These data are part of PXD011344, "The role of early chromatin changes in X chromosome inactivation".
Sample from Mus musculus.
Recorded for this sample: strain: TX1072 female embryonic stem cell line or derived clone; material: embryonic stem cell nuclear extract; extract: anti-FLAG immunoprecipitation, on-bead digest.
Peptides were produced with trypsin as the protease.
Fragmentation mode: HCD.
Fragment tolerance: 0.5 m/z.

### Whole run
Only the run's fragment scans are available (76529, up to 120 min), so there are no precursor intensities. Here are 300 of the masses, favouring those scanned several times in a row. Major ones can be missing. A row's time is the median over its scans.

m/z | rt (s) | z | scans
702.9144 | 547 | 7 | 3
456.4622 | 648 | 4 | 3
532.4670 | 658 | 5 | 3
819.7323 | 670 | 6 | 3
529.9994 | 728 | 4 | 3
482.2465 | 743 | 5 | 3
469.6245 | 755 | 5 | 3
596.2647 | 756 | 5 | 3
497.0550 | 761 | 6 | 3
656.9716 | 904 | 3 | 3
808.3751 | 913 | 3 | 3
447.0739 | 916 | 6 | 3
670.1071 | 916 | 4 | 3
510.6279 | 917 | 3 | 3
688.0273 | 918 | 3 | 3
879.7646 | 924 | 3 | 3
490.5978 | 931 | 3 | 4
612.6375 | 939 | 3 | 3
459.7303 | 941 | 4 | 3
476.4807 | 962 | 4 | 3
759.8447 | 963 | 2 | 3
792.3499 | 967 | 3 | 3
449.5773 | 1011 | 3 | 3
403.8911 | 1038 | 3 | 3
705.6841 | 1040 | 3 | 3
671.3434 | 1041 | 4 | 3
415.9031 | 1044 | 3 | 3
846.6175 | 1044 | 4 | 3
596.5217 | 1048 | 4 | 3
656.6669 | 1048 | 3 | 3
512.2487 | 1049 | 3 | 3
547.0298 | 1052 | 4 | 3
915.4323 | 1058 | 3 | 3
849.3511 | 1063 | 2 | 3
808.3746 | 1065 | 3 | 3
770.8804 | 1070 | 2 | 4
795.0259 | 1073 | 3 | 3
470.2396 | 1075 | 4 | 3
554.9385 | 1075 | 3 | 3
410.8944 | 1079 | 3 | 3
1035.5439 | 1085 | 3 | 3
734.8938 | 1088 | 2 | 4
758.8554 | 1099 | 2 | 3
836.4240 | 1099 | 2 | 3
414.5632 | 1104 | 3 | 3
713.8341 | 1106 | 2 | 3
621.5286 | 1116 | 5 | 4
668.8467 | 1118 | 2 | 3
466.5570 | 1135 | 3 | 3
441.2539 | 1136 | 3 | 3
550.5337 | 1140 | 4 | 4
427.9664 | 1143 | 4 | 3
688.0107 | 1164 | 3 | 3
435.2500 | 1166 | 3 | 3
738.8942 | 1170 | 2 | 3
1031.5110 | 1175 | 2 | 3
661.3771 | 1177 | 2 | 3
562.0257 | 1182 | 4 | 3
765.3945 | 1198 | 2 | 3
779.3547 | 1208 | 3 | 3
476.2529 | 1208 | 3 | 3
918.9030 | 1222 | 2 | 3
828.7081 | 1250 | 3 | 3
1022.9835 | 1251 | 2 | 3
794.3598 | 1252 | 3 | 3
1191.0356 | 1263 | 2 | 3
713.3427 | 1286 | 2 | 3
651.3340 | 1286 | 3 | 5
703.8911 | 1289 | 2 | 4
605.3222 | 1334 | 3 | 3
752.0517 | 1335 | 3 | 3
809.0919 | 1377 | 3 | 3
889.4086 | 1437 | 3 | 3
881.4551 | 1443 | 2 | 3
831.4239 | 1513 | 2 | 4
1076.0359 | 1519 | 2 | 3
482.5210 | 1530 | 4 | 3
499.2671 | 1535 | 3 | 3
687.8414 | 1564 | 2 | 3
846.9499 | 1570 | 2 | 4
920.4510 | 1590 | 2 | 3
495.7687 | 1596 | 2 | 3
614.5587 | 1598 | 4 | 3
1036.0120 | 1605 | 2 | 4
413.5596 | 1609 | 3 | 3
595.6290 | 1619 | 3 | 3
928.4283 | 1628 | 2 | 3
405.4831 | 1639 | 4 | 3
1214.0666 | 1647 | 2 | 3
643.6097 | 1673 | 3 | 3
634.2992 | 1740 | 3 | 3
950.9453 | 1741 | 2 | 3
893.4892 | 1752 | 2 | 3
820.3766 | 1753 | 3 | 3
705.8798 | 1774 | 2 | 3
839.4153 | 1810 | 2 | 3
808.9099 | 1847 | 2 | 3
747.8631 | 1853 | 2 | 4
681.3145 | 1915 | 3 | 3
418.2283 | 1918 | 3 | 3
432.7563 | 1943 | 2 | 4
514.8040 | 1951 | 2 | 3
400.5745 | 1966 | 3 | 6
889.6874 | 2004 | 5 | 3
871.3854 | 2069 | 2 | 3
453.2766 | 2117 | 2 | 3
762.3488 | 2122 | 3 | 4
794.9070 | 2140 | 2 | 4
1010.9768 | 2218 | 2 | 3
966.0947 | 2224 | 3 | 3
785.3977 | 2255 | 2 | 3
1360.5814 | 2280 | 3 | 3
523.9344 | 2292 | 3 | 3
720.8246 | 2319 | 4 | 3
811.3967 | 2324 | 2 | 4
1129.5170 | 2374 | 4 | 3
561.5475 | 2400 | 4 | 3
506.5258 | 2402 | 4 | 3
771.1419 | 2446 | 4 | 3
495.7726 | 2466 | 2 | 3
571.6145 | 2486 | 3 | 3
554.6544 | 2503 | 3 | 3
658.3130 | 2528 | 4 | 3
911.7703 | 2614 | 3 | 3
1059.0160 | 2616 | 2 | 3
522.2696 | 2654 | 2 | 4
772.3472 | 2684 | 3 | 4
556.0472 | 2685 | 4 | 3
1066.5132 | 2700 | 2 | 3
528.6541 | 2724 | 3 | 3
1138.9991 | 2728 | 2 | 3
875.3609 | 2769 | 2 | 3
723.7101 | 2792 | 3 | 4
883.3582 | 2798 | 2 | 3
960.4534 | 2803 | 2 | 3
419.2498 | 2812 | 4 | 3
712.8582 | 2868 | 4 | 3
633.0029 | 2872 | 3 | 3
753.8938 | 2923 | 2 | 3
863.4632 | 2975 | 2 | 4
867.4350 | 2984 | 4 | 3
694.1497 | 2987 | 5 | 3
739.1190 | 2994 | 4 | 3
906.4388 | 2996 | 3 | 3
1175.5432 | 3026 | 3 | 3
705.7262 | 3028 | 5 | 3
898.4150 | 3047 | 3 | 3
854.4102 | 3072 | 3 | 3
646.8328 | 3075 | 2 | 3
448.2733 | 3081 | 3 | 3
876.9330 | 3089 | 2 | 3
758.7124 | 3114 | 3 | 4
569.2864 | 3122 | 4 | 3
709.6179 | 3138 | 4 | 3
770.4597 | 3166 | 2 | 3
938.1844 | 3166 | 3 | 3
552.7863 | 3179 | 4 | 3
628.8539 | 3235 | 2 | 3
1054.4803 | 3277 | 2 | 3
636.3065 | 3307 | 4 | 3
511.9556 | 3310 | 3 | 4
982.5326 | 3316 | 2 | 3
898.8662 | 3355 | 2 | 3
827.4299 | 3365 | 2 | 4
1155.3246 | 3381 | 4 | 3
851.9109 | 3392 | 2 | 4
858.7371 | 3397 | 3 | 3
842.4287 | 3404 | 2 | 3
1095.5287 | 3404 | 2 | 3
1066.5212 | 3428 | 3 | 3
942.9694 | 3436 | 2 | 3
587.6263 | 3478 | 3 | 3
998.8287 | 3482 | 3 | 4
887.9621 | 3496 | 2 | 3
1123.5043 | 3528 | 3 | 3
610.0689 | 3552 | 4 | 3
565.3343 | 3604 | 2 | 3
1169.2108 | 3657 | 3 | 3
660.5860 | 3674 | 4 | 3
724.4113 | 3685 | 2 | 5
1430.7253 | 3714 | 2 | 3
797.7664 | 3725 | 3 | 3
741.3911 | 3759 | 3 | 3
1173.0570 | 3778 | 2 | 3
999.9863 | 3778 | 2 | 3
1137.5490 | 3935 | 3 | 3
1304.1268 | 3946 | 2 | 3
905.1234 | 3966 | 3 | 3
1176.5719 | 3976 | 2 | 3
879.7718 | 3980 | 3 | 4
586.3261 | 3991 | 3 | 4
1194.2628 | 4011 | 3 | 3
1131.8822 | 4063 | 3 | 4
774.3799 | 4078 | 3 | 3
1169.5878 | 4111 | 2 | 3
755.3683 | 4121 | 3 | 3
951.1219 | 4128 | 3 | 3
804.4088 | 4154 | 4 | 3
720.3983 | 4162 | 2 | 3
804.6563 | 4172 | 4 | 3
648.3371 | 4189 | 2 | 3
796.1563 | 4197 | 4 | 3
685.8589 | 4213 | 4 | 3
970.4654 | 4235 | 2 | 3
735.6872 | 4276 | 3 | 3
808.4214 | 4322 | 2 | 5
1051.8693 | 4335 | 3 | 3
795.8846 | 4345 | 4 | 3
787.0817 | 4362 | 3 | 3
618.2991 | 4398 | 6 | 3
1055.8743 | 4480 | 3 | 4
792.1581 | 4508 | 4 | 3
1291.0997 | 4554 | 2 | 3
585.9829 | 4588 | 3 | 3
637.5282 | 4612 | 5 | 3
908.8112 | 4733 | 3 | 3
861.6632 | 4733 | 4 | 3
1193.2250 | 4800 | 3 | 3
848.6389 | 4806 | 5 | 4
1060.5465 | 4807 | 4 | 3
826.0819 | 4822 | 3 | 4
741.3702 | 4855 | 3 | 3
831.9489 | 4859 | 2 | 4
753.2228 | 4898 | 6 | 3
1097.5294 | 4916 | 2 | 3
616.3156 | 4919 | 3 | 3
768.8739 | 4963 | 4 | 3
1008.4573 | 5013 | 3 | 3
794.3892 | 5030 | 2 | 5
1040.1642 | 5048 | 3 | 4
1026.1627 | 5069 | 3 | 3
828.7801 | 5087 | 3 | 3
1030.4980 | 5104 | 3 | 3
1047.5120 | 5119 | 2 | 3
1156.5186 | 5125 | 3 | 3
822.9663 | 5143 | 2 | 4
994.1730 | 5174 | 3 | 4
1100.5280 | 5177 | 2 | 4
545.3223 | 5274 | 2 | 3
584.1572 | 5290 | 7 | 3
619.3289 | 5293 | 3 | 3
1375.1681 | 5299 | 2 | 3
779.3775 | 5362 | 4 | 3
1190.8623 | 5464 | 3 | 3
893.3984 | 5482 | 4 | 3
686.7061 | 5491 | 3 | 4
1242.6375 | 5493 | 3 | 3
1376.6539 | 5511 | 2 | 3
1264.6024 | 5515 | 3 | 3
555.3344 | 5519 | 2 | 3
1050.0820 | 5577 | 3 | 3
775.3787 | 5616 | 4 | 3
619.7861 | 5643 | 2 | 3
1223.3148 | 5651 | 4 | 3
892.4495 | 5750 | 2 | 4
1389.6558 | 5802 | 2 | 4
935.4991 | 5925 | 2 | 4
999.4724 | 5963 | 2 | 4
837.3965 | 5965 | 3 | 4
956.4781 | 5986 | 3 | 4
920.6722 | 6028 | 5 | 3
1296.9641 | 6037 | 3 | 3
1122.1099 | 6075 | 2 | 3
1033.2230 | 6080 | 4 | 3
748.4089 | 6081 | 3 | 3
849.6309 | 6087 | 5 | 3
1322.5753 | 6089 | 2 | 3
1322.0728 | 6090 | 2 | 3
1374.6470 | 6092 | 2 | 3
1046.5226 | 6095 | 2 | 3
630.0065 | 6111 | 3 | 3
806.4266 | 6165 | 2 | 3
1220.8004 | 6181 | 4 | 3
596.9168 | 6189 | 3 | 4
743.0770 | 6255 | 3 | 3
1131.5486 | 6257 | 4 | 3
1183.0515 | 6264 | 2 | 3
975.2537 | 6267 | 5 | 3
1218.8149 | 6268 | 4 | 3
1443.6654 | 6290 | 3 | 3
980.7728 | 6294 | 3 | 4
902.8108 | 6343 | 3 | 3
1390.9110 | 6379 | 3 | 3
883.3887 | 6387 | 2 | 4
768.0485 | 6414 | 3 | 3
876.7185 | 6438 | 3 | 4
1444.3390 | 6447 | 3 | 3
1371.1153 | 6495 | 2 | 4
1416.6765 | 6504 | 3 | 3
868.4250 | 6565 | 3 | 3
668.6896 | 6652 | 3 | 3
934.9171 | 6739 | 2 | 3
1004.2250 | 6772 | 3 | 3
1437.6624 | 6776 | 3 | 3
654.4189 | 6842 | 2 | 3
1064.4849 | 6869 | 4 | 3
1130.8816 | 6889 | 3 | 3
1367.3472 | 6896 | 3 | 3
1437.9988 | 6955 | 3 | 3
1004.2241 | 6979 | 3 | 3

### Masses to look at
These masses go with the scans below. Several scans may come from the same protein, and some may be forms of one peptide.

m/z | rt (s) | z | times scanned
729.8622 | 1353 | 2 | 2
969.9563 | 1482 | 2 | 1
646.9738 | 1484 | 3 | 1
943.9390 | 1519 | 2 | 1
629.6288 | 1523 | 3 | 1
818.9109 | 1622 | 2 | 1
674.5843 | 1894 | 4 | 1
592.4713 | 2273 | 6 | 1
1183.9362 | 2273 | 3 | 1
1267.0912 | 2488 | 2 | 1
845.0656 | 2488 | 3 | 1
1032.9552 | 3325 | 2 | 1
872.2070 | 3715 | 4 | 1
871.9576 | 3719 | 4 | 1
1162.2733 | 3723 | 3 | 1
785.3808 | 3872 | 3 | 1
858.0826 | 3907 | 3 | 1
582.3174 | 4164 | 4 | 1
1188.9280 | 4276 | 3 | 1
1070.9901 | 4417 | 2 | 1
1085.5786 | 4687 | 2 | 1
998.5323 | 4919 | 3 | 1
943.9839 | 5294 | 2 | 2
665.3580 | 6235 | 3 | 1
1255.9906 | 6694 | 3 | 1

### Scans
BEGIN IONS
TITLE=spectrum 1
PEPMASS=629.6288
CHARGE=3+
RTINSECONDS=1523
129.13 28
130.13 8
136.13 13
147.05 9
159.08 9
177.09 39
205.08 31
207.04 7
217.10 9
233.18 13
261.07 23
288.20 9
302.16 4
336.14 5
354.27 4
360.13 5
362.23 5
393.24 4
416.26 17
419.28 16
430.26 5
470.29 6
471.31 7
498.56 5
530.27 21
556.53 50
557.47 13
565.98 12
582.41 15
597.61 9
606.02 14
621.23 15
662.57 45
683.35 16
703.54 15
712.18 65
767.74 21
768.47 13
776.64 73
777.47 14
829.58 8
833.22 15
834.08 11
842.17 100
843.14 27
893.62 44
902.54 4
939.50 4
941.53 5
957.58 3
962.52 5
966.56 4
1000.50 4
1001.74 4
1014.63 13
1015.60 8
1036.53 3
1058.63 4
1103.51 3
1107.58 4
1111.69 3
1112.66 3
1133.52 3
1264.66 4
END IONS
Fragment assignments: 129.13: y1-H2O, 136.13: immonium Y, 147.05: y1, 177.09: a2, 205.08: b2, 233.18: b4^2, 261.07: y2, 336.14: b3, 362.23: y3, 419.28: y4, 582.41: y5, 606.02: y10^2, 662.57: y11^2, 683.35: y6, 712.18: y12^2, 776.64: y13^2, 833.22: b7 or y14-H2O^2, 842.17: y14^2, 893.62: y15^2, 962.52: b8, 1036.53: y9-H2O, 1058.63: b9-H2O
Likeliest peptide: TCMEVLRENQTYGTNK
Probability: 99%
Other candidates: none
Protein: Kinesin-like protein KIF23 (Kif23, E9Q5G3)

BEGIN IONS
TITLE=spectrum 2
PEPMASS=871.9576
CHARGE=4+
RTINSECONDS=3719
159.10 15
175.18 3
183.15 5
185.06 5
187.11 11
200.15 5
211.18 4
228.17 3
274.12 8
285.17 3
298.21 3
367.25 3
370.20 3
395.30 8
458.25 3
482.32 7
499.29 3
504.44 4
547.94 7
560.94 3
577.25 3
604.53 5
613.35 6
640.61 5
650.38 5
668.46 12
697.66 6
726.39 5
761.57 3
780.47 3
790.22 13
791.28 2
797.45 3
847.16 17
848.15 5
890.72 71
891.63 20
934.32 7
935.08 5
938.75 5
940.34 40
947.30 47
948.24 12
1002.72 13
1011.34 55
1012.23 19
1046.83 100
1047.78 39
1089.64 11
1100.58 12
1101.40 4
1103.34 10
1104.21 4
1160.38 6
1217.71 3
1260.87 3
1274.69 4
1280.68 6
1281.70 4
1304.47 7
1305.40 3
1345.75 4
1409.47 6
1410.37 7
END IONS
Fragment assignments: 159.10: a2, 175.18: y1, 187.11: b2, 274.12: b3, 458.25: b5, 650.38: b7-H2O, 668.46: b7, 761.57: y12^2, 790.22: y13^2, 847.16: y14^2, 890.72: y15^2, 947.30: y16^2, 1011.34: y17^2, 1046.83: y18^2 or b21^2, 1100.58: y30^3, 1103.34: y19^2, 1160.38: y20^2, 1260.87: y22^2, 1280.68: b13, 1281.70: b13 isotope, 1304.47: y23^2, 1409.47: y25^2
Likeliest peptide: SVSPSPLPLSSNNIAQISNGQQLMSQPQLHRR
Probability: 99%
Other candidates: none
Protein: Kinesin-like protein KIF23 (Kif23, E9Q5G3)

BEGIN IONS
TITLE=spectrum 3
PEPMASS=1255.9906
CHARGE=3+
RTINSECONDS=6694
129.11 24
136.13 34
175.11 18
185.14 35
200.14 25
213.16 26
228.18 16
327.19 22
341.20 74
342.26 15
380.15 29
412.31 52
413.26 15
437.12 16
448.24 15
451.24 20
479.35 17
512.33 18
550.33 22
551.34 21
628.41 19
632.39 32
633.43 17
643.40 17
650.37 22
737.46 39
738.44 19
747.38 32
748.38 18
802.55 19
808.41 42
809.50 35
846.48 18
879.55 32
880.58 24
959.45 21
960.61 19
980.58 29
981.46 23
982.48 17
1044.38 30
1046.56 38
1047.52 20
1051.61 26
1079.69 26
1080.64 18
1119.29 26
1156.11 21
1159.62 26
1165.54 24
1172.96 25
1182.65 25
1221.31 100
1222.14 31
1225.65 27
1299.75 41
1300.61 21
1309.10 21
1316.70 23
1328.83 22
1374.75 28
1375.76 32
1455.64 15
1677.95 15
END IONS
Fragment assignments: 175.11: y1, 185.14: a2, 213.16: b2, 341.20: b3, 412.31: b4, 413.26: b4 isotope, 448.24: y4, 632.39: y6, 633.43: y6 isotope, 737.46: b7, 738.44: b7 isotope, 747.38: y7, 748.38: y7 isotope, 808.41: b8, 846.48: y8, 959.45: y9, 1044.38: y19^2, 1046.56: y10, 1047.52: y10 isotope, 1159.62: y11, 1172.96: y21^2, 1374.75: y13
Likeliest peptide: LVQAPLDADGDNVLQEKEQITISQLSLVDLAGSER picked at isotope +1
Probability: 75%
Other candidates: none
Protein: Kinesin-like protein KIF23 (Kif23, E9Q5G3), if the peptide is right

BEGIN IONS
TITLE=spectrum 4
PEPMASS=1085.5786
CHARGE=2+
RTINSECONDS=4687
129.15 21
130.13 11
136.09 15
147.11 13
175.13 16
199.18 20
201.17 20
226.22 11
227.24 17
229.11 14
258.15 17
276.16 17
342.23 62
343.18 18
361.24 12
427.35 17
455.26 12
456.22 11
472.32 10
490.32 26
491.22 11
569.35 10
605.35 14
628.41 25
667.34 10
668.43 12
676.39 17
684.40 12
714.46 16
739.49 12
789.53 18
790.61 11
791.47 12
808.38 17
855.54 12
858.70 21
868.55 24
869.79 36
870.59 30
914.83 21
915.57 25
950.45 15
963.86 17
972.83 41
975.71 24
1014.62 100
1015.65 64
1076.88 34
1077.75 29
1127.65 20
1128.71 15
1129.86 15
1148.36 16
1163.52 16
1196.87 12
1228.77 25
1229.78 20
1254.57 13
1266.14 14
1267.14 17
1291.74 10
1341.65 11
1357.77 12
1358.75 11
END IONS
Fragment assignments: 129.15: y1-H2O, 147.11: y1, 199.18: a2, 227.24: b2, 258.15: y2-H2O, 276.16: y2, 342.23: b3, 427.35: a4, 455.26: b4, 472.32: y4-H2O, 490.32: y4, 491.22: y4 isotope, 569.35: b5, 605.35: y5, 667.34: b6-NH3, 676.39: y6, 684.40: b6, 789.53: y7, 790.61: y7 isotope, 858.70: y15^2, 972.83: y17^2, 1014.62: y9, 1015.65: y9 isotope, 1076.88: precursor-H2O^2, 1127.65: y10, 1128.71: y10 isotope, 1228.77: y11, 1229.78: y11 isotope, 1357.77: y12, 1358.75: y12 isotope
Likeliest peptide: LLDINDEETLPKLADTLEK
Probability: 99%
Other candidates: none
Protein: Kinesin-like protein KIF23 (Kif23, E9Q5G3)

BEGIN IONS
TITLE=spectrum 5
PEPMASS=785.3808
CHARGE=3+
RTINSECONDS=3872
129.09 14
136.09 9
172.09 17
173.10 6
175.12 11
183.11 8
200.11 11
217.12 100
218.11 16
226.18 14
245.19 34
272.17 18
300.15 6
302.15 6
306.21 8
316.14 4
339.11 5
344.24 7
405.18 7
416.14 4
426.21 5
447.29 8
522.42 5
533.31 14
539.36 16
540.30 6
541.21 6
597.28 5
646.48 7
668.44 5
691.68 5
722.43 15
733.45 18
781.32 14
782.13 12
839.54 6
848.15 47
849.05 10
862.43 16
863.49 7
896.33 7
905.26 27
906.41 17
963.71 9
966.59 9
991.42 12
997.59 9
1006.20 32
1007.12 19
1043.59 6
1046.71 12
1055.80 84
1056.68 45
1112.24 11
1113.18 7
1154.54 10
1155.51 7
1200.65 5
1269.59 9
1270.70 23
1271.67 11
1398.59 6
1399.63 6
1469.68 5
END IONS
Fragment assignments: 136.09: immonium Y, 175.12: y1, 217.12: a2, 245.19: b2, 306.21: y2, 316.14: a3, 344.24: b3, 405.18: y3, 447.29: b4, 533.31: y4, 646.48: y5, 733.45: y6, 848.15: y14^2, 862.43: y7, 863.49: y7 isotope, 905.26: y15^2, 966.59: b17-H2O^2, 991.42: y8, 1006.20: y17^2, 1046.71: y18-H2O^2, 1055.80: y18^2, 1112.24: y19^2, 1154.54: y9, 1155.51: y9 isotope, 1200.65: b11, 1269.59: y10, 1398.59: y11, 1399.63: y11 isotope, 1469.68: y12
Likeliest peptide: MIVCVNPKAEDYEESLQVMR
Probability: 99%
Other candidates: none
Protein: Kinesin-like protein KIF23 (Kif23, E9Q5G3)

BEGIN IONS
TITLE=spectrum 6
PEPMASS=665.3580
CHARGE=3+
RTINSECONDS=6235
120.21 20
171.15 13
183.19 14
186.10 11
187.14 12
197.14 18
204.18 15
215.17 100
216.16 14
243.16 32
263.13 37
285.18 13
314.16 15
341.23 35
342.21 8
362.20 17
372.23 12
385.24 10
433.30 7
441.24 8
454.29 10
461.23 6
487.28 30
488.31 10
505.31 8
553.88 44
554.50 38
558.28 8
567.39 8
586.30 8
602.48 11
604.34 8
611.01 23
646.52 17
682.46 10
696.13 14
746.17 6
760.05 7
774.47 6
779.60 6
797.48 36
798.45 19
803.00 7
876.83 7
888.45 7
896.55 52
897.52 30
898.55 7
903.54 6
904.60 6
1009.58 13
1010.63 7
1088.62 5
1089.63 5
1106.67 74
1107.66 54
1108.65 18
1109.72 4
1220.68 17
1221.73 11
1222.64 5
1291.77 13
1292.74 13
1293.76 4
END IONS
Fragment assignments: 120.21: immonium F, 171.15: y3^2, 186.10: y2-H2O, 187.14: y2-NH3, 204.18: y2, 215.17: a2, 243.16: b2, 341.23: y3, 362.20: a3, 372.23: b3-H2O, 454.29: y4, 487.28: b4-H2O, 488.31: b4-H2O isotope, 505.31: b4 or y9^2, 553.88: y10^2, 567.39: y5, 586.30: b5-H2O, 604.34: b5, 611.01: y11^2, 646.52: y12^2, 682.46: y6, 696.13: y13^2, 774.47: b7, 797.48: y7, 798.45: y7 isotope, 803.00: y15^2, 876.83: y16^2, 888.45: b8, 896.55: y8, 897.52: y8 isotope, 1009.58: y9, 1010.63: y9 isotope, 1088.62: y10-H2O, 1106.67: y10, 1107.66: y10 isotope, 1220.68: y11, 1221.73: y11 isotope, 1291.77: y12
Likeliest peptide: ELFDVVANPLVDDLIHGK
Probability: 99%
Other candidates: none
Protein: Kinesin-like protein KIF23 (Kif23, E9Q5G3)

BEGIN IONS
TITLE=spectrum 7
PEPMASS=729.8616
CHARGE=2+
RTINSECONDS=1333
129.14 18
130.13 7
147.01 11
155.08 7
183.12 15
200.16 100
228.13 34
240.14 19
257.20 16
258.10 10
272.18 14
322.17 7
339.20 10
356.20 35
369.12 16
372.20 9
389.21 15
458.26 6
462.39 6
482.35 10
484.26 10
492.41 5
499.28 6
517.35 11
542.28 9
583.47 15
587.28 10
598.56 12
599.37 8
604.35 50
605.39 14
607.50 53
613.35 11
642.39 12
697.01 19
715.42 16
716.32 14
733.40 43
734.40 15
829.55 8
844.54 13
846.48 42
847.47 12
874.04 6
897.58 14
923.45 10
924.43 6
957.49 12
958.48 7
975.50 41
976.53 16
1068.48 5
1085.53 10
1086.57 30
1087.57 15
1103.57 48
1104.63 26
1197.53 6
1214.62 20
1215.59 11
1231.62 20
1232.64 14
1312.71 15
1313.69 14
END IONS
Fragment assignments: 129.14: y1-H2O, 147.01: y1, 200.16: a2, 228.13: b2, 257.20: y2-H2O, 339.20: b3-NH3, 356.20: b3, 372.20: y3-NH3, 389.21: y3, 484.26: b4, 499.28: y4-H2O, 517.35: y4, 587.28: y5-NH3, 604.35: y5, 605.39: y5 isotope, 607.50: y10-H2O^2, 613.35: b5, 733.40: y6, 734.40: y6 isotope, 829.55: y7-NH3, 846.48: y7, 847.47: y7 isotope, 957.49: y8-H2O, 975.50: y8, 976.53: y8 isotope, 1085.53: y9-H2O, 1086.57: y9-NH3, 1087.57: y9-NH3 isotope, 1103.57: y9, 1104.63: y9 isotope, 1214.62: y10-NH3, 1215.59: y10-NH3 isotope, 1231.62: y10, 1232.64: y10 isotope, 1312.71: b11, 1313.69: b11 isotope
Likeliest peptide: NLQQELESQNQK
Probability: 99%
Other candidates: none
Protein: Kinesin-like protein KIF23 (Kif23, E9Q5G3)

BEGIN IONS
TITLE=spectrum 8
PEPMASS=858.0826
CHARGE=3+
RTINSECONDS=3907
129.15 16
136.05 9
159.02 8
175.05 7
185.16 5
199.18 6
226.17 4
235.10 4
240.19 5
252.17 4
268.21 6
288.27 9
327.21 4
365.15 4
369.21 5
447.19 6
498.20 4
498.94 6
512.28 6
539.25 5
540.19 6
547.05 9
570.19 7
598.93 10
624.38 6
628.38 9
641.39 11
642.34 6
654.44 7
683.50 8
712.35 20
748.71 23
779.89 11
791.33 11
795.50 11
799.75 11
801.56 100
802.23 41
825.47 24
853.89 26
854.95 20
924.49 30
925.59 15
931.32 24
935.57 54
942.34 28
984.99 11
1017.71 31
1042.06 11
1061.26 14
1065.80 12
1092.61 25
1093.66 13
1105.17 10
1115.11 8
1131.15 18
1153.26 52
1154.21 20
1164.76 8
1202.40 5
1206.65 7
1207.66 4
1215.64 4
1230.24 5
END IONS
Fragment assignments: 175.05: y1, 240.19: a3, 268.21: b3, 365.15: b4, 498.20: y9^2, 512.28: y4, 539.25: b6, 547.05: y10^2, 570.19: y15^3, 624.38: y5-NH3, 641.39: y5, 642.34: y5 isotope, 712.35: y6, 801.56: y23^3, 825.47: y7, 924.49: y8, 931.32: b19^2, 1017.71: y19^2, 1061.26: y20^2, 1065.80: b22-H2O^2, 1092.61: y10, 1093.66: y10 isotope, 1153.26: y22^2, 1206.65: y11, 1207.66: y11 isotope, 1230.24: y24^2
Likeliest peptide: LGPPSSPSAADKEENPAVLAESCFR
Probability: 99%
Other candidates: none
Protein: Protein EFR3 homolog A (Efr3a, Q8BG67)

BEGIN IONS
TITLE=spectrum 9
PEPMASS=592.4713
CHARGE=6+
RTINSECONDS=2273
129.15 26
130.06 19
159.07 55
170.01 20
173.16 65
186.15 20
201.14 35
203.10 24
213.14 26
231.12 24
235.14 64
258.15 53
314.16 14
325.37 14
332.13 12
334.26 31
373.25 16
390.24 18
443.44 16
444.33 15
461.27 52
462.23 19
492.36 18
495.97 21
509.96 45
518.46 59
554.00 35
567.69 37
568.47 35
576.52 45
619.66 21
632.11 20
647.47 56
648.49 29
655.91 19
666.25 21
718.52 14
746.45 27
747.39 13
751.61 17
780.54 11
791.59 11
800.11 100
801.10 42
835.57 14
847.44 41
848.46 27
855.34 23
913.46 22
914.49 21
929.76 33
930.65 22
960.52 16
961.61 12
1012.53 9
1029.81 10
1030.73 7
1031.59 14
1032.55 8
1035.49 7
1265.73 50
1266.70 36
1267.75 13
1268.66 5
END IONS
Fragment assignments: 129.15: y1-H2O, 159.07: immonium W, 201.14: b3^2, 231.12: y4^2, 258.15: a2, 373.25: a3 or y3-NH3, 390.24: y3, 461.27: y4, 462.23: y4 isotope, 518.46: b9^2, 567.69: b10^2, 576.52: y16^3, 632.11: b11^2, 647.47: y6, 648.49: y6 isotope, 666.25: b5, 746.45: y7, 747.39: y7 isotope, 751.61: y14^2, 800.11: y15^2, 847.44: y8, 848.46: y8 isotope, 929.76: y17^2, 960.52: y9, 961.61: y9 isotope, 1029.81: y19^2, 1031.59: y10, 1032.55: y10 isotope, 1035.49: b9, 1265.73: y12, 1266.70: y12 isotope
Likeliest peptide: WVDHKPASNVQTETVMQPHVPHAITVSVANEK
Probability: 99%
Other candidates: none
Protein: Kinesin-like protein KIF23 (Kif23, E9Q5G3)

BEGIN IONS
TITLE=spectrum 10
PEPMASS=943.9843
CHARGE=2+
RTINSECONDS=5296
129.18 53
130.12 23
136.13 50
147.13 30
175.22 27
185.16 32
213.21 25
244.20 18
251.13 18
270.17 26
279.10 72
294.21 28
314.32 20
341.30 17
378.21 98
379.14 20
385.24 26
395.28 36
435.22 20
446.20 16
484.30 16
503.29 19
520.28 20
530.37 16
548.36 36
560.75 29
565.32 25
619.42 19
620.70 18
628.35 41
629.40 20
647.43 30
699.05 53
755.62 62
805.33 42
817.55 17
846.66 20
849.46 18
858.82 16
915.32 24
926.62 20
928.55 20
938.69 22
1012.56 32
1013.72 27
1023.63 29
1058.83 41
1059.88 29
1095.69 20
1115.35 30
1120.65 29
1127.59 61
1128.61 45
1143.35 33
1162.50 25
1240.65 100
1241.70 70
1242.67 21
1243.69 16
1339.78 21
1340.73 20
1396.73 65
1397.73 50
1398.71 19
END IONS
Fragment assignments: 129.18: y1-H2O, 147.13: y1, 251.13: a2, 279.10: b2, 294.21: y2, 378.21: b3, 379.14: b3 isotope, 395.28: y3, 520.28: a5, 530.37: b5-H2O, 548.36: b5, 565.32: y5, 619.42: a6, 647.43: b6, 699.05: y13^2, 755.62: y14^2, 805.33: y15^2, 1012.56: y9, 1127.59: y10, 1128.61: y10 isotope, 1240.65: y11, 1241.70: y11 isotope, 1339.78: y12, 1340.73: y12 isotope, 1396.73: y13, 1397.73: y13 isotope
Likeliest peptide: YDVLGVIDSCKEAVTFK
Probability: 99%
Other candidates: none
Protein: Membrane-associated guanylate kinase, WW and PDZ domain-containing protein 1 (Magi1, Q6RHR9)

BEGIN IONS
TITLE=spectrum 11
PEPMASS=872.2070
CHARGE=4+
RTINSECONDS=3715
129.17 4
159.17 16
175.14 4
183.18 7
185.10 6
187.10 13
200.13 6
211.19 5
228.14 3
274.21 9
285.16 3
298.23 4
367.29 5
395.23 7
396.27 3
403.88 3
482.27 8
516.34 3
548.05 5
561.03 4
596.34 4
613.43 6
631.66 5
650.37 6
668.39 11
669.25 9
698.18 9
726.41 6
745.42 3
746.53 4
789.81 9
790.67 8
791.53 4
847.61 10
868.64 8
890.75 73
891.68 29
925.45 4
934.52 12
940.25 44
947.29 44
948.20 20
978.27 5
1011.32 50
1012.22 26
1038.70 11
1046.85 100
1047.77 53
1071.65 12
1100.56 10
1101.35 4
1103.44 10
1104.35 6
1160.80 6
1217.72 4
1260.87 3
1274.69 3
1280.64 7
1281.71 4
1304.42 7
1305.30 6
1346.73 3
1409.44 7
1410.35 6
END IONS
Relative to scan 2, the neutral mass is about 1.00 Da heavier. Shared peaks include scan 2's y13^2, y14^2, y15^2, y16^2, y17^2, y19^2, y20^2 and y30^3.
Fragment assignments: 159.17: a2, 175.14: y1, 187.10: b2, 274.21: b3, 403.88: y6^2, 650.37: b7-H2O, 668.39: b7, 789.81: y13^2, 847.61: y14^2, 890.75: y15^2, 934.52: y7, 940.25: y25^3, 947.29: y16^2, 1011.32: y17^2, 1046.85: y18^2 or b21^2, 1071.65: y29^3, 1100.56: y30^3, 1103.44: y19^2, 1160.80: y20^2, 1217.72: y21^2, 1280.64: b13, 1281.71: b13 isotope
Likeliest peptide: SVSPSPLPLSSNNIAQISN[+0.9840]GQQLMSQPQLHRR
Probability: 55%
Other candidates: SVSPSPLPLSSNNIAQISNGQQ[+0.9840]LMSQPQLHRR 20%; SVSPSPLPLSSNNIAQISNGQ[+0.9840]QLMSQPQLHRR 5%
These differ only in where the modification sits.
Protein: Kinesin-like protein KIF23 (Kif23, E9Q5G3)

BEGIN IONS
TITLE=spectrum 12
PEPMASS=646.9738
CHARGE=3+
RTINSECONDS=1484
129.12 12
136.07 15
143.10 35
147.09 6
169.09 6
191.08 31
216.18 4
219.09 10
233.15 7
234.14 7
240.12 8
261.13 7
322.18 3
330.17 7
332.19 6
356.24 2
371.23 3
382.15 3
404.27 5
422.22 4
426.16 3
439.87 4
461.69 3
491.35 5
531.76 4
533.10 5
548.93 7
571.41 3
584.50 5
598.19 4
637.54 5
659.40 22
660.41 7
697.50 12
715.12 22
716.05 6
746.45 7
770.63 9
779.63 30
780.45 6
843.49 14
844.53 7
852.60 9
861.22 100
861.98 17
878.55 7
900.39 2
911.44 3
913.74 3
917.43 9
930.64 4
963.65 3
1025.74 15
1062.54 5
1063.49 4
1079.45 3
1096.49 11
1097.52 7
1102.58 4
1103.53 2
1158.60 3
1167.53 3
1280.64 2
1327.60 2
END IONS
Fragment assignments: 129.12: y1-H2O, 136.07: immonium Y, 147.09: y1, 191.08: a2, 216.18: y2-H2O, 219.09: b2, 382.15: b3, 404.27: y4, 422.22: y9^2, 439.87: b7^2, 491.35: y5, 548.93: b9^2, 659.40: y7, 660.41: y7 isotope, 715.12: y14^2, 746.45: y8, 770.63: y15-H2O^2, 779.63: y15^2, 843.49: y9, 861.22: y16^2, 878.55: b7, 917.43: y17-H2O^2, 930.64: y10, 1079.45: b9-NH3, 1096.49: b9, 1097.52: b9 isotope, 1158.60: y12, 1280.64: b11
Likeliest peptide: SMYENRPMSPSPASGLSK
Probability: 99%
Other candidates: none
Protein: Membrane-associated guanylate kinase, WW and PDZ domain-containing protein 1 (Magi1, Q6RHR9)

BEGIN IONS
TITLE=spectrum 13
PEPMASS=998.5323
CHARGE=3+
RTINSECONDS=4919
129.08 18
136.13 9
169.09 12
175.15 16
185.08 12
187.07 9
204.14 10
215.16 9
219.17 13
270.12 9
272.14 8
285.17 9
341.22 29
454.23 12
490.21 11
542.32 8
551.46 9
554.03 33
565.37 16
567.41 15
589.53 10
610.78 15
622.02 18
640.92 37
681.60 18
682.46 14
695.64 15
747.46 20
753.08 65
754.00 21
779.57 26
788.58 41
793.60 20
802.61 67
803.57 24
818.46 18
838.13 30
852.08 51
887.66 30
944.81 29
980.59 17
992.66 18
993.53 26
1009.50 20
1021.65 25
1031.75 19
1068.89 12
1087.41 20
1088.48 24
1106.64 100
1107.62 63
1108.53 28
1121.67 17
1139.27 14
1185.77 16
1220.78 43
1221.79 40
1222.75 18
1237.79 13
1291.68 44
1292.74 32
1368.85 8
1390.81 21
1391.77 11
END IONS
Compared with scan 6, the neutral mass is about 999.52 Da heavier. The peaks in common include scan 6's y4, y5, y6, y9, y10, y10^2, y11 and y12.
Fragment assignments: 129.08: y1-H2O, 204.14: y2, 219.17: a2, 341.22: y3, 454.23: y4, 542.32: b5, 554.03: y10^2, 565.37: b10^2, 567.41: y5, 622.02: b11^2, 682.46: y6, 695.64: b12^2 or y13^2, 753.08: b13^2, 793.60: b14-H2O^2, 802.61: b14^2, 818.46: y22^3, 852.08: b15^2, 887.66: b16^2, 944.81: b17^2, 1009.50: y9, 1106.64: y10, 1107.62: y10 isotope, 1220.78: y11, 1221.79: y11 isotope, 1291.68: y12, 1292.74: y12 isotope, 1390.81: y13, 1391.77: y13 isotope
Likeliest peptide: VFGTHTTQKELFDVVANPLVDDLIHGK
Probability: 99%
Other candidates: none
Protein: Kinesin-like protein KIF23 (Kif23, E9Q5G3)

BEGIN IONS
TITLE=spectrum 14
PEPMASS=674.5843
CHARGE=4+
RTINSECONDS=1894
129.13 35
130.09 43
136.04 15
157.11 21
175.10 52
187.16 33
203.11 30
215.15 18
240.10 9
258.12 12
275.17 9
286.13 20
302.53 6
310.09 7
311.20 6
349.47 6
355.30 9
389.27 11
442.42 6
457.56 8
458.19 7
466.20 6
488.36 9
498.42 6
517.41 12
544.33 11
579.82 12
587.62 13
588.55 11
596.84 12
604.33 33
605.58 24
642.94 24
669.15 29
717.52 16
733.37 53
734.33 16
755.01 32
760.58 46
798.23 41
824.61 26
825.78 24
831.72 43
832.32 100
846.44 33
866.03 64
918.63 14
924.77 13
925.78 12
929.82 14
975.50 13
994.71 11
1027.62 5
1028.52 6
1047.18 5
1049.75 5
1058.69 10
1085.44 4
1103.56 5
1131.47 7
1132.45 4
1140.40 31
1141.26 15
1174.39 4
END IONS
Relative to scan 7, this peptide measures about 1236.60 Da heavier. The peaks in common include scan 7's y3, y4, y5, y6, y7, y8 and y9.
Fragment assignments: 129.13: y1-H2O, 136.04: immonium Y, 175.10: a2, 203.11: b2, 258.12: y2-NH3, 275.17: y2, 286.13: b3-H2O, 302.53: y5^2, 355.30: b6^2, 389.27: y3, 488.36: y8^2, 517.41: y4, 604.33: y5, 733.37: y6, 734.33: y6 isotope, 760.58: y18^3, 798.23: y19^3, 831.72: y20^3, 846.44: y7, 929.82: y15^2, 975.50: y8, 1049.75: y17-H2O^2, 1058.69: y17^2, 1085.44: y9-H2O, 1103.56: y9, 1140.40: y18^2
Likeliest peptide: TTTIYEEDKRNLQQELESQNQK
Probability: 99%
Other candidates: none
Protein: Kinesin-like protein KIF23 (Kif23, E9Q5G3)

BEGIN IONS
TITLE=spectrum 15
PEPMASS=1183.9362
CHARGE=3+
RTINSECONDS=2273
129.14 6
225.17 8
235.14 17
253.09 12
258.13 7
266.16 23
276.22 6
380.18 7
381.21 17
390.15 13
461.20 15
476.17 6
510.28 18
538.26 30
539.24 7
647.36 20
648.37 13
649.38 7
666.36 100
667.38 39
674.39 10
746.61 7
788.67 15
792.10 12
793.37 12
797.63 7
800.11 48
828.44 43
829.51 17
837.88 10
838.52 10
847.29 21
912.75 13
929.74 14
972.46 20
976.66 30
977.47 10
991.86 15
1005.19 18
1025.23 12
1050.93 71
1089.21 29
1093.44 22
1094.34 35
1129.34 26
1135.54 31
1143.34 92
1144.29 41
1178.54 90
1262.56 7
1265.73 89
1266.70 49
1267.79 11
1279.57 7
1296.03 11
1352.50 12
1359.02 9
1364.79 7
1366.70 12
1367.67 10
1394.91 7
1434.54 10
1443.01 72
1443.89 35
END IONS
Same neutral mass as scan 9, at another charge and at about the same time. Recurring here: scan 9's b5, y3, y4, y6, y12, y15^2 and y17^2.
Fragment assignments: 129.14: y1-H2O, 276.22: y2, 390.15: y3, 461.20: y4, 510.28: a4, 538.26: b4, 539.24: b4 isotope, 647.36: y6, 666.36: b5, 667.38: b5 isotope, 797.63: b14^2, 800.11: y15^2, 847.29: b15^2 or y8, 912.75: b16^2, 929.74: y17^2, 976.66: b17^2, 1005.19: y28^3, 1025.23: b18^2, 1050.93: y29^3, 1089.21: y30^3, 1093.44: b19^2, 1094.34: y20^2, 1135.54: b31^3, 1143.34: b20^2, 1262.56: b11, 1265.73: y12, 1266.70: y12 isotope, 1296.03: b23^2, 1352.50: b24^2, 1359.02: y25^2, 1364.79: y13, 1443.01: y27^2
Likeliest peptide: WVDHKPASNVQTETVMQPHVPHAITVSVANEK
Probability: 99%
Other candidates: none
Protein: Kinesin-like protein KIF23 (Kif23, E9Q5G3)

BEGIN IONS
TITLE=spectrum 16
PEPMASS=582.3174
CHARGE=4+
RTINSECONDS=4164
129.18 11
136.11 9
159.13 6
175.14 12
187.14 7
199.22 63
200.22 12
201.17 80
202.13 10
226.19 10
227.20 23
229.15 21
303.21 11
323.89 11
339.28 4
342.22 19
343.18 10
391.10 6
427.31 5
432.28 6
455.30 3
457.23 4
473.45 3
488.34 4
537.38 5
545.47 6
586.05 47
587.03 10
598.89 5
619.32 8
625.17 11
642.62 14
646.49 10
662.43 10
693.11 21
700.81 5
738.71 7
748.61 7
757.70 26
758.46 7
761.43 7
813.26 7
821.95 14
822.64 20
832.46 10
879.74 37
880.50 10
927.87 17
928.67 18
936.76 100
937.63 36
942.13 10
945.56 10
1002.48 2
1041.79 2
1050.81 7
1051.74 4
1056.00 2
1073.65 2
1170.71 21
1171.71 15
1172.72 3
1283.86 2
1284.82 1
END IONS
Compared with scan 4, the neutral mass is about 156.10 Da heavier. Shared peaks include that scan's b2, b3 and b4. Shifted by that mass: that scan's y1 to 303.21 (y2 here), y2 to 432.28 (y3 here), y4 to 646.49 (y5 here), y5 to 761.43 (y6 here), y6 to 832.46 (y7 here).
Fragment assignments: 175.14: y1, 199.22: a2, 227.20: b2, 303.21: y2, 323.89: y5^2, 342.22: b3, 391.10: y10^3, 427.31: a4, 432.28: y3, 455.30: b4, 473.45: y8^2, 537.38: y9^2, 545.47: y4, 586.05: y10^2, 642.62: y11^2, 646.49: y5, 662.43: y17^3, 693.11: y12^2, 700.81: y18^3, 757.70: y13^2, 761.43: y6, 821.95: y14^2, 832.46: y7, 879.74: y15^2, 936.76: y16^2, 945.56: y8, 1050.81: y18^2, 1073.65: y9, 1170.71: y10, 1171.71: y10 isotope, 1283.86: y11, 1284.82: y11 isotope
Likeliest peptide: LLDINDEETLPKLADTLEKR
Probability: 99%
Other candidates: none
Protein: Kinesin-like protein KIF23 (Kif23, E9Q5G3)

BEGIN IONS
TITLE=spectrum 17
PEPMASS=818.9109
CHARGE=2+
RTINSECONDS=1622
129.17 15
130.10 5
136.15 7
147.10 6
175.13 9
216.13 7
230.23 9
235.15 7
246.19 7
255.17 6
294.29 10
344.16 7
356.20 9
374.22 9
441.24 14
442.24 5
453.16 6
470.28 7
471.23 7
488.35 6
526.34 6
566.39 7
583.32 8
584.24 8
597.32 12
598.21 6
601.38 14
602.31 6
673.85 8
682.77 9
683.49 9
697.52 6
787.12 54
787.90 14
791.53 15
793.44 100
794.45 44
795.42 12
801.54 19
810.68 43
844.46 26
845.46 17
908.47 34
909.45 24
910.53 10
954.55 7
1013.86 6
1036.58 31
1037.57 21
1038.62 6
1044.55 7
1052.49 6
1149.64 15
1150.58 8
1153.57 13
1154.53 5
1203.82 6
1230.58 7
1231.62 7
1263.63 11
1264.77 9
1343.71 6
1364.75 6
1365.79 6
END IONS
Fragment assignments: 136.15: immonium Y, 175.13: y1, 255.17: b3-H2O, 356.20: b4-H2O, 374.22: b4, 441.24: y3, 442.24: y3 isotope, 470.28: b5-H2O, 488.35: b5, 566.39: y10-H2O^2, 583.32: b6-H2O, 597.32: y5, 598.21: y5 isotope, 601.38: b6, 602.31: b6 isotope, 673.85: y12-H2O^2, 682.77: y12^2, 793.44: y7, 794.45: y7 isotope, 844.46: b8, 845.46: b8 isotope, 908.47: y8, 909.45: y8 isotope, 1036.58: y9, 1037.57: y9 isotope, 1149.64: y10, 1150.58: y10 isotope, 1263.63: y11, 1264.77: y11 isotope, 1364.75: y12, 1365.79: y12 isotope
Likeliest peptide: GSQTNLKDPVGVYCR
Probability: 99%
Other candidates: none
Protein: Kinesin-like protein KIF23 (Kif23, E9Q5G3)

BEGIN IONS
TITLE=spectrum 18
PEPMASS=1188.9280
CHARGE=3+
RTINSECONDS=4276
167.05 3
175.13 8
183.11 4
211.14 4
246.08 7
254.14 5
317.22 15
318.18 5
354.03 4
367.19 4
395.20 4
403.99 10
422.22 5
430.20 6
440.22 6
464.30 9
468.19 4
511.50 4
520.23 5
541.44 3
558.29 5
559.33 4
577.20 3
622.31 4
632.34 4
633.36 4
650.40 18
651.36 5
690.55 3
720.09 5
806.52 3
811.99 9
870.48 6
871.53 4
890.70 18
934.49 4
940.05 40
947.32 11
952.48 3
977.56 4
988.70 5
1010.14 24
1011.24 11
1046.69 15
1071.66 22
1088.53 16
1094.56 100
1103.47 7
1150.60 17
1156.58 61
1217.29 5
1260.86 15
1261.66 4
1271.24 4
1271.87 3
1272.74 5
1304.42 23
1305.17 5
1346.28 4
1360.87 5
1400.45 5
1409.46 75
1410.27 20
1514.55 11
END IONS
Relative to scan 2, this peptide measures about 79.96 Da heavier. Shared peaks include that scan's y1, y15^2, y22^2, y23^2 and y25^2. Moved by the same mass: that scan's b3 to 354.03.
Fragment assignments: 175.13: y1, 354.03: b3, 403.99: y6^2, 440.22: b5-H3PO4, 468.19: y3, 511.50: y8^2, 520.23: b5-H2O, 650.40: b7-H3PO4, 651.36: b7-H3PO4 isotope, 806.52: y6, 811.99: y21^3, 890.70: y15^2, 934.49: y7, 940.05: y25^3, 947.32: y16^2 or b10-H3PO4, 1010.14: y27^3, 1046.69: y18^2, 1071.66: y29^3, 1150.60: b22^2, 1156.58: precursor-H3PO4^3, 1217.29: y21^2, 1260.86: y22^2, 1272.74: b24^2, 1304.42: y23^2, 1360.87: y24^2, 1409.46: y25^2, 1514.55: y27^2
Likeliest peptide: SVS[+79.9663]PSPLPLSSNNIAQISNGQQLMSQPQLHRR
Probability: 60%
Other candidates: S[+79.9663]VSPSPLPLSSNNIAQISNGQQLMSQPQLHRR 25%; SVSPS[+79.9663]PLPLSSNNIAQISNGQQLMSQPQLHRR 10%
These differ only in where the modification sits.
Protein: Kinesin-like protein KIF23 (Kif23, E9Q5G3)

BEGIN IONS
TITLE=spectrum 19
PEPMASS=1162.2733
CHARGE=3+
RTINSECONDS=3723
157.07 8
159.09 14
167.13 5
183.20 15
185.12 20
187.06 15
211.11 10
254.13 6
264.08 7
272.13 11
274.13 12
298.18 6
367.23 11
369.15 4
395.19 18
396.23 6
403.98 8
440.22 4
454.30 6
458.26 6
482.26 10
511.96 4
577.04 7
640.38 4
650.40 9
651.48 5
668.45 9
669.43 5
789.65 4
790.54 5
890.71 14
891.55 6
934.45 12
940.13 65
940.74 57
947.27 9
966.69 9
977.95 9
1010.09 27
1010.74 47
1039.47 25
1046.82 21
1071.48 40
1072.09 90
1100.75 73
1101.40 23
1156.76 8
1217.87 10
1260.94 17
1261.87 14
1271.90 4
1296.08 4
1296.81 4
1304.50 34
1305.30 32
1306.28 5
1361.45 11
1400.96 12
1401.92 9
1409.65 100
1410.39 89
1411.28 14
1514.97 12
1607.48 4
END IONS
Same neutral mass as scan 2, in a different charge state and at about the same time. Recurring here: scan 2's b3, b5, b7, y15^2, y16^2, y22^2, y23^2 and y25^2.
Fragment assignments: 157.07: y1-H2O, 159.09: a2, 187.06: b2, 274.13: b3, 403.98: y6^2, 440.22: b5-H2O, 458.26: b5, 577.04: y9^2, 640.38: a7, 650.40: b7-H2O, 651.48: b7-H2O isotope, 668.45: b7, 669.43: b7 isotope, 890.71: y15^2, 934.45: y7, 940.13: y25^3, 947.27: y16^2, 977.95: y26^3, 1010.09: y27^3, 1010.74: y17^2, 1046.82: y18^2 or b21^2, 1071.48: y29^3, 1260.94: y22^2, 1304.50: y23^2, 1409.65: y25^2
Likeliest peptide: SVSPSPLPLSSNNIAQISNGQQLMSQPQLHRR
Probability: 90%
Other candidates: none
Protein: Kinesin-like protein KIF23 (Kif23, E9Q5G3)

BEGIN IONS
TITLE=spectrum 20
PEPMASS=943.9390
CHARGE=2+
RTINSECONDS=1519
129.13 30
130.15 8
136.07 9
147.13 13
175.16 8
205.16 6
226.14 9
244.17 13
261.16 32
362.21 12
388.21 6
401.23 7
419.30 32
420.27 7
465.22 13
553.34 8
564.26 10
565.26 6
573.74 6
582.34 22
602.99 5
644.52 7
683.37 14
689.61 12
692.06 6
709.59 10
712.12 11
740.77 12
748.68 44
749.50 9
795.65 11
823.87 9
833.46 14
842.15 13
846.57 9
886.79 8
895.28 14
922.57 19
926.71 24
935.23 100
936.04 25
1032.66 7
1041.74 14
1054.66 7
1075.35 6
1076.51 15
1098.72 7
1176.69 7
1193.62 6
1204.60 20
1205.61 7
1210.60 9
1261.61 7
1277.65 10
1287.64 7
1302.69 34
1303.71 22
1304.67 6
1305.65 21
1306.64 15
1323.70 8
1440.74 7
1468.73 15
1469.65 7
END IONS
The same neutral mass as scan 1, at another charge and at about the same time. Recurring here: that scan's y1, y2, y3, y4, y5, y6, y12^2 and y14^2.
Fragment assignments: 129.13: y1-H2O, 136.07: immonium Y, 147.13: y1, 205.16: b2, 244.17: y2-NH3, 261.16: y2, 362.21: y3, 401.23: y4-H2O, 419.30: y4, 420.27: y4 isotope, 465.22: b4, 564.26: b5, 582.34: y5, 602.99: b10^2, 683.37: y6, 712.12: y12^2, 833.46: b7, 842.15: y14^2, 935.23: precursor-H2O^2, 1054.66: y9, 1076.51: b9, 1176.69: a10, 1193.62: y10-NH3, 1204.60: b10, 1205.61: b10 isotope, 1210.60: y10, 1277.65: a11, 1287.64: b11-H2O, 1305.65: b11, 1323.70: y11, 1440.74: a12, 1468.73: b12, 1469.65: b12 isotope
Likeliest peptide: TCMEVLRENQTYGTNK
Probability: 99%
Other candidates: none
Protein: Kinesin-like protein KIF23 (Kif23, E9Q5G3)

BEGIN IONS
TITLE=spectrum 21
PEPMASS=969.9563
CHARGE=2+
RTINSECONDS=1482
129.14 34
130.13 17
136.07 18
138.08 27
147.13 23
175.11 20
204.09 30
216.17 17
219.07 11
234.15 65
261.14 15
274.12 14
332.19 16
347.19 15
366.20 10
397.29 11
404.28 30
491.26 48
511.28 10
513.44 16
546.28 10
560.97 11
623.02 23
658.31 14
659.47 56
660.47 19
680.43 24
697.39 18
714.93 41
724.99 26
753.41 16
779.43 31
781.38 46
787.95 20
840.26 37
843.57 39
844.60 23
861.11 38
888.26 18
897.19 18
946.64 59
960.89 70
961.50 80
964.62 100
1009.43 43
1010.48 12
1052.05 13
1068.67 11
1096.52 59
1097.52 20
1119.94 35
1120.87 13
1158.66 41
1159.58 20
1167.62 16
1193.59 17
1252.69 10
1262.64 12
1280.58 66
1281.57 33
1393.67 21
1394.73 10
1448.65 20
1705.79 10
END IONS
The same neutral mass as scan 12, in a different charge state and at about the same time. Recurring here: that scan's y4, y5, y7, y9, y12, y14^2, y15^2 and y16^2.
Fragment assignments: 129.14: y1-H2O, 136.07: immonium Y, 147.13: y1, 216.17: y2-H2O, 219.07: b2, 234.15: y2, 347.19: y3, 404.28: y4, 491.26: y5, 511.28: b4, 659.47: y7, 660.47: y7 isotope, 714.93: y14^2, 724.99: b13^2, 753.41: a6, 779.43: y15^2, 781.38: b6, 843.57: y9, 844.60: y9 isotope, 861.11: y16^2, 897.19: b17^2, 960.89: precursor-H2O^2, 1009.43: b8, 1010.48: b8 isotope, 1096.52: b9, 1097.52: b9 isotope, 1158.66: y12, 1159.58: y12 isotope, 1193.59: b10, 1262.64: b11-H2O, 1280.58: b11, 1281.57: b11 isotope, 1448.65: b13, 1705.79: b16
Likeliest peptide: SMYENRPMSPSPASGLSK
Probability: 99%
Other candidates: none
Protein: Membrane-associated guanylate kinase, WW and PDZ domain-containing protein 1 (Magi1, Q6RHR9)

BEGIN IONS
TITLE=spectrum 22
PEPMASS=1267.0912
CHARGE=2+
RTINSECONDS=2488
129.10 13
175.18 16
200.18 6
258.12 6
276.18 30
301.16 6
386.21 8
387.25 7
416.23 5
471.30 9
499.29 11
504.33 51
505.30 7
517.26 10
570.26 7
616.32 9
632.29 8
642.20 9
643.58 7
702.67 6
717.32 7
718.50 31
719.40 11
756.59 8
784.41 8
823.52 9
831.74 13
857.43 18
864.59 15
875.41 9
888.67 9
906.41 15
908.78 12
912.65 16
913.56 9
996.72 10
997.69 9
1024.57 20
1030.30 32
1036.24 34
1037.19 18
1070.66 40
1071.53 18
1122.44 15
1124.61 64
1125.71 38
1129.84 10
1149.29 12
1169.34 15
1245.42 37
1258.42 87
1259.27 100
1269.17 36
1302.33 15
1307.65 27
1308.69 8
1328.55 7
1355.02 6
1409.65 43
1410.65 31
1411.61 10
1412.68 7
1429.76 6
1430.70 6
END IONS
Fragment assignments: 129.10: a1, 175.18: y1, 258.12: y2-H2O, 276.18: y2, 504.33: y4, 505.30: y4 isotope, 517.26: a5, 616.32: b6, 784.41: b8, 875.41: y15^2, 906.41: y7, 912.65: b9, 913.56: b9 isotope, 1122.44: y9, 1124.61: b11, 1125.71: b11 isotope, 1129.84: b21^2, 1258.42: precursor-H2O^2, 1409.65: y12, 1410.65: y12 isotope
Likeliest peptide: RSSTLAPAQPDGTESEWTDVETR
Probability: 90%
Other candidates: none
Protein: Kinesin-like protein KIF23 (Kif23, E9Q5G3)

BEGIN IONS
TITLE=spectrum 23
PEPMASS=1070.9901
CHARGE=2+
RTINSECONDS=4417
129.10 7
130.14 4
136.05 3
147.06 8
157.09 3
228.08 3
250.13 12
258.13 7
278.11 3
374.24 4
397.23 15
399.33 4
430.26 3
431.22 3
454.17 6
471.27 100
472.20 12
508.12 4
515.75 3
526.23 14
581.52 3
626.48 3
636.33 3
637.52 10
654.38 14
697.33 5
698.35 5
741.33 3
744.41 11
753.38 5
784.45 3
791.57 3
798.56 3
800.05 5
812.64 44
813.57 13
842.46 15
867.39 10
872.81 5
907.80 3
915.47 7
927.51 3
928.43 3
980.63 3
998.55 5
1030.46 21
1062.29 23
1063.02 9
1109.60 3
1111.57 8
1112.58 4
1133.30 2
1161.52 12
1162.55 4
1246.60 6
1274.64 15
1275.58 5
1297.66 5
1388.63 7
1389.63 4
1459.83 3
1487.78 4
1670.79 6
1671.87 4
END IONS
Fragment assignments: 147.06: y1, 250.13: y2, 397.23: y3, 454.17: b4-NH3, 471.27: b4, 472.20: b4 isotope, 515.75: b9^2, 526.23: y4, 636.33: y5-H2O, 654.38: y5, 697.33: b6, 744.41: b13^2, 753.38: y6, 867.39: y7, 915.47: b8, 980.63: y8, 1030.46: b9, 1062.29: precursor-H2O^2, 1111.57: y9, 1112.58: y9 isotope, 1161.52: b10, 1162.55: b10 isotope, 1246.60: a11, 1274.64: b11, 1275.58: b11 isotope, 1297.66: y11, 1388.63: b12, 1389.63: b12 isotope, 1487.78: b13, 1670.79: y14, 1671.87: y14 isotope
Likeliest peptide: RQADPEFADMINVQEFCK
Probability: 99%
Other candidates: none
Protein: Kinesin-like protein KIF23 (Kif23, E9Q5G3)

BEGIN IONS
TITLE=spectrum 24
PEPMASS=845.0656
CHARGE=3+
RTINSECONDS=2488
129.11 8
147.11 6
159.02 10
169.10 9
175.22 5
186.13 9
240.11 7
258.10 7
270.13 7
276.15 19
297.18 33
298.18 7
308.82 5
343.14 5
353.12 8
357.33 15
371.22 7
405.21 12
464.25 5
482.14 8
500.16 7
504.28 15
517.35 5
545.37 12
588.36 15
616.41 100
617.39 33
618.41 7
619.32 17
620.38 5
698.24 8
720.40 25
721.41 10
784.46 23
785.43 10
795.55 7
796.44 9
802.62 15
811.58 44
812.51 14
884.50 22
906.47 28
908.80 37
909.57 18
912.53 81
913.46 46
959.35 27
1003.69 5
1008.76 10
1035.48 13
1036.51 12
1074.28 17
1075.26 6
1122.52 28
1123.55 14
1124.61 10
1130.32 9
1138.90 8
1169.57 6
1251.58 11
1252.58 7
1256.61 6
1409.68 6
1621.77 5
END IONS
The same neutral mass as scan 22, at another charge and at about the same time. Shared peaks include that scan's b8, b9, y1, y2, y4, y7, y9 and y12.
Fragment assignments: 129.11: a1, 159.02: immonium W, 175.22: y1, 258.10: y2-H2O, 276.15: y2, 308.82: b6^2, 357.33: b7^2, 405.21: y3, 504.28: y4, 517.35: a5, 545.37: b5, 588.36: a6, 616.41: b6, 617.39: b6 isotope, 619.32: y5, 620.38: y5 isotope, 720.40: y6, 721.41: y6 isotope, 784.46: b8, 785.43: b8 isotope, 811.58: y14^2, 884.50: a9, 906.47: y7, 912.53: b9, 913.46: b9 isotope, 959.35: y17^2, 1035.48: y8, 1122.52: y9, 1123.55: y9 isotope, 1251.58: y10, 1252.58: y10 isotope, 1409.68: y12, 1621.77: y14
Likeliest peptide: RSSTLAPAQPDGTESEWTDVETR
Probability: 99%
Other candidates: none
Protein: Kinesin-like protein KIF23 (Kif23, E9Q5G3)

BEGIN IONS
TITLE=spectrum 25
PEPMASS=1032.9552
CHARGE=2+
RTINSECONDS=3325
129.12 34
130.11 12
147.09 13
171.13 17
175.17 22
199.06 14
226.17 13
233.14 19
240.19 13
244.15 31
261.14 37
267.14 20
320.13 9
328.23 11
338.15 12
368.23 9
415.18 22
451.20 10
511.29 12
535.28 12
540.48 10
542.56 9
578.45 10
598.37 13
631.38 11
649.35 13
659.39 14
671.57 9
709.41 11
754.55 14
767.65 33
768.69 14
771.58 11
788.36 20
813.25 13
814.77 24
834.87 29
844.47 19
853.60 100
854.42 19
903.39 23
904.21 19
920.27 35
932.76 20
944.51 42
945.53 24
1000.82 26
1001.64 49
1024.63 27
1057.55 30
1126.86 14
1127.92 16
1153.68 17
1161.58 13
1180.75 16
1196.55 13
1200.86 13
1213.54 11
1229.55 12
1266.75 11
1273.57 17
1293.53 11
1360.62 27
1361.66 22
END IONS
Fragment assignments: 175.17: y1, 233.14: a2, 261.14: b2, 415.18: y3, 659.39: y5, 754.55: y13^2, 788.36: y6, 853.60: y15^2, 944.51: y8, 945.53: y8 isotope, 1057.55: y9, 1273.57: y11, 1360.62: y12, 1361.66: y12 isotope
Likeliest peptide: EMVPTFSSEIGVEEDHCR
Probability: 99%
Other candidates: none
Protein: Kinesin-like protein KIF23 (Kif23, E9Q5G3)

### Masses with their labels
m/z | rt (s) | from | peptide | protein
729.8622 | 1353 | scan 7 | NLQQELESQNQK | Kif23
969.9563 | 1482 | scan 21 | SMYENRPMSPSPASGLSK | Magi1
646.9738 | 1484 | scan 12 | SMYENRPMSPSPASGLSK | Magi1
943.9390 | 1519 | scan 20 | TCMEVLRENQTYGTNK | Kif23
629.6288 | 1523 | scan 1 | TCMEVLRENQTYGTNK | Kif23
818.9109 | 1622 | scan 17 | GSQTNLKDPVGVYCR | Kif23
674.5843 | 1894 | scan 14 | TTTIYEEDKRNLQQELESQNQK | Kif23
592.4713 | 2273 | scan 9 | WVDHKPASNVQTETVMQPHVPHAITVSVANEK | Kif23
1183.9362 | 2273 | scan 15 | WVDHKPASNVQTETVMQPHVPHAITVSVANEK | Kif23
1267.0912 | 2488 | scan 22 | RSSTLAPAQPDGTESEWTDVETR | Kif23
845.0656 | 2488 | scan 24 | RSSTLAPAQPDGTESEWTDVETR | Kif23
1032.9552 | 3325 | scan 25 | EMVPTFSSEIGVEEDHCR | Kif23
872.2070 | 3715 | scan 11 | SVSPSPLPLSSNNIAQISN[+0.9840]GQQLMSQPQLHRR (site uncertain) | Kif23
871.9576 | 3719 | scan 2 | SVSPSPLPLSSNNIAQISNGQQLMSQPQLHRR | Kif23
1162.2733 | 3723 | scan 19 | SVSPSPLPLSSNNIAQISNGQQLMSQPQLHRR | Kif23
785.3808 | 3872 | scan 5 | MIVCVNPKAEDYEESLQVMR | Kif23
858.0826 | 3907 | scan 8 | LGPPSSPSAADKEENPAVLAESCFR | Efr3a
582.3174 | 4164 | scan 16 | LLDINDEETLPKLADTLEKR | Kif23
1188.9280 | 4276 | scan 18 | SVS[+79.9663]PSPLPLSSNNIAQISNGQQLMSQPQLHRR (site uncertain) | Kif23
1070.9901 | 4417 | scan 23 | RQADPEFADMINVQEFCK | Kif23
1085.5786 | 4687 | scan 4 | LLDINDEETLPKLADTLEK | Kif23
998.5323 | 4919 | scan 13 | VFGTHTTQKELFDVVANPLVDDLIHGK | Kif23
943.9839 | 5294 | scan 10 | YDVLGVIDSCKEAVTFK | Magi1
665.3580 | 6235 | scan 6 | ELFDVVANPLVDDLIHGK | Kif23
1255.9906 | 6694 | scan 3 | LVQAPLDADGDNVLQEKEQITISQLSLVDLAGSER picked at isotope +1 (uncertain) | Kif23, if the peptide is right

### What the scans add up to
- Scans 1, 2, 4, 5, 6, 7, 9, 11, 13, 14, 15, 16, 17, 18, 19, 20, 22, 23, 24 and 25: 14 peptides of Kinesin-like protein KIF23 (Kif23, E9Q5G3). These scans cover residues 17-31, 78-104, 189-206, 369-384, 409-428, 486-505, 579-600, 683-714, 776-793, 812-843 and 903-925 of its 953 residues. Scan 3 may belong here too.
- Scans 10, 12 and 21: 2 peptides of Membrane-associated guanylate kinase, WW and PDZ domain-containing protein 1 (Magi1, Q6RHR9). These scans cover residues 84-100 and 792-809 of its 1471 residues.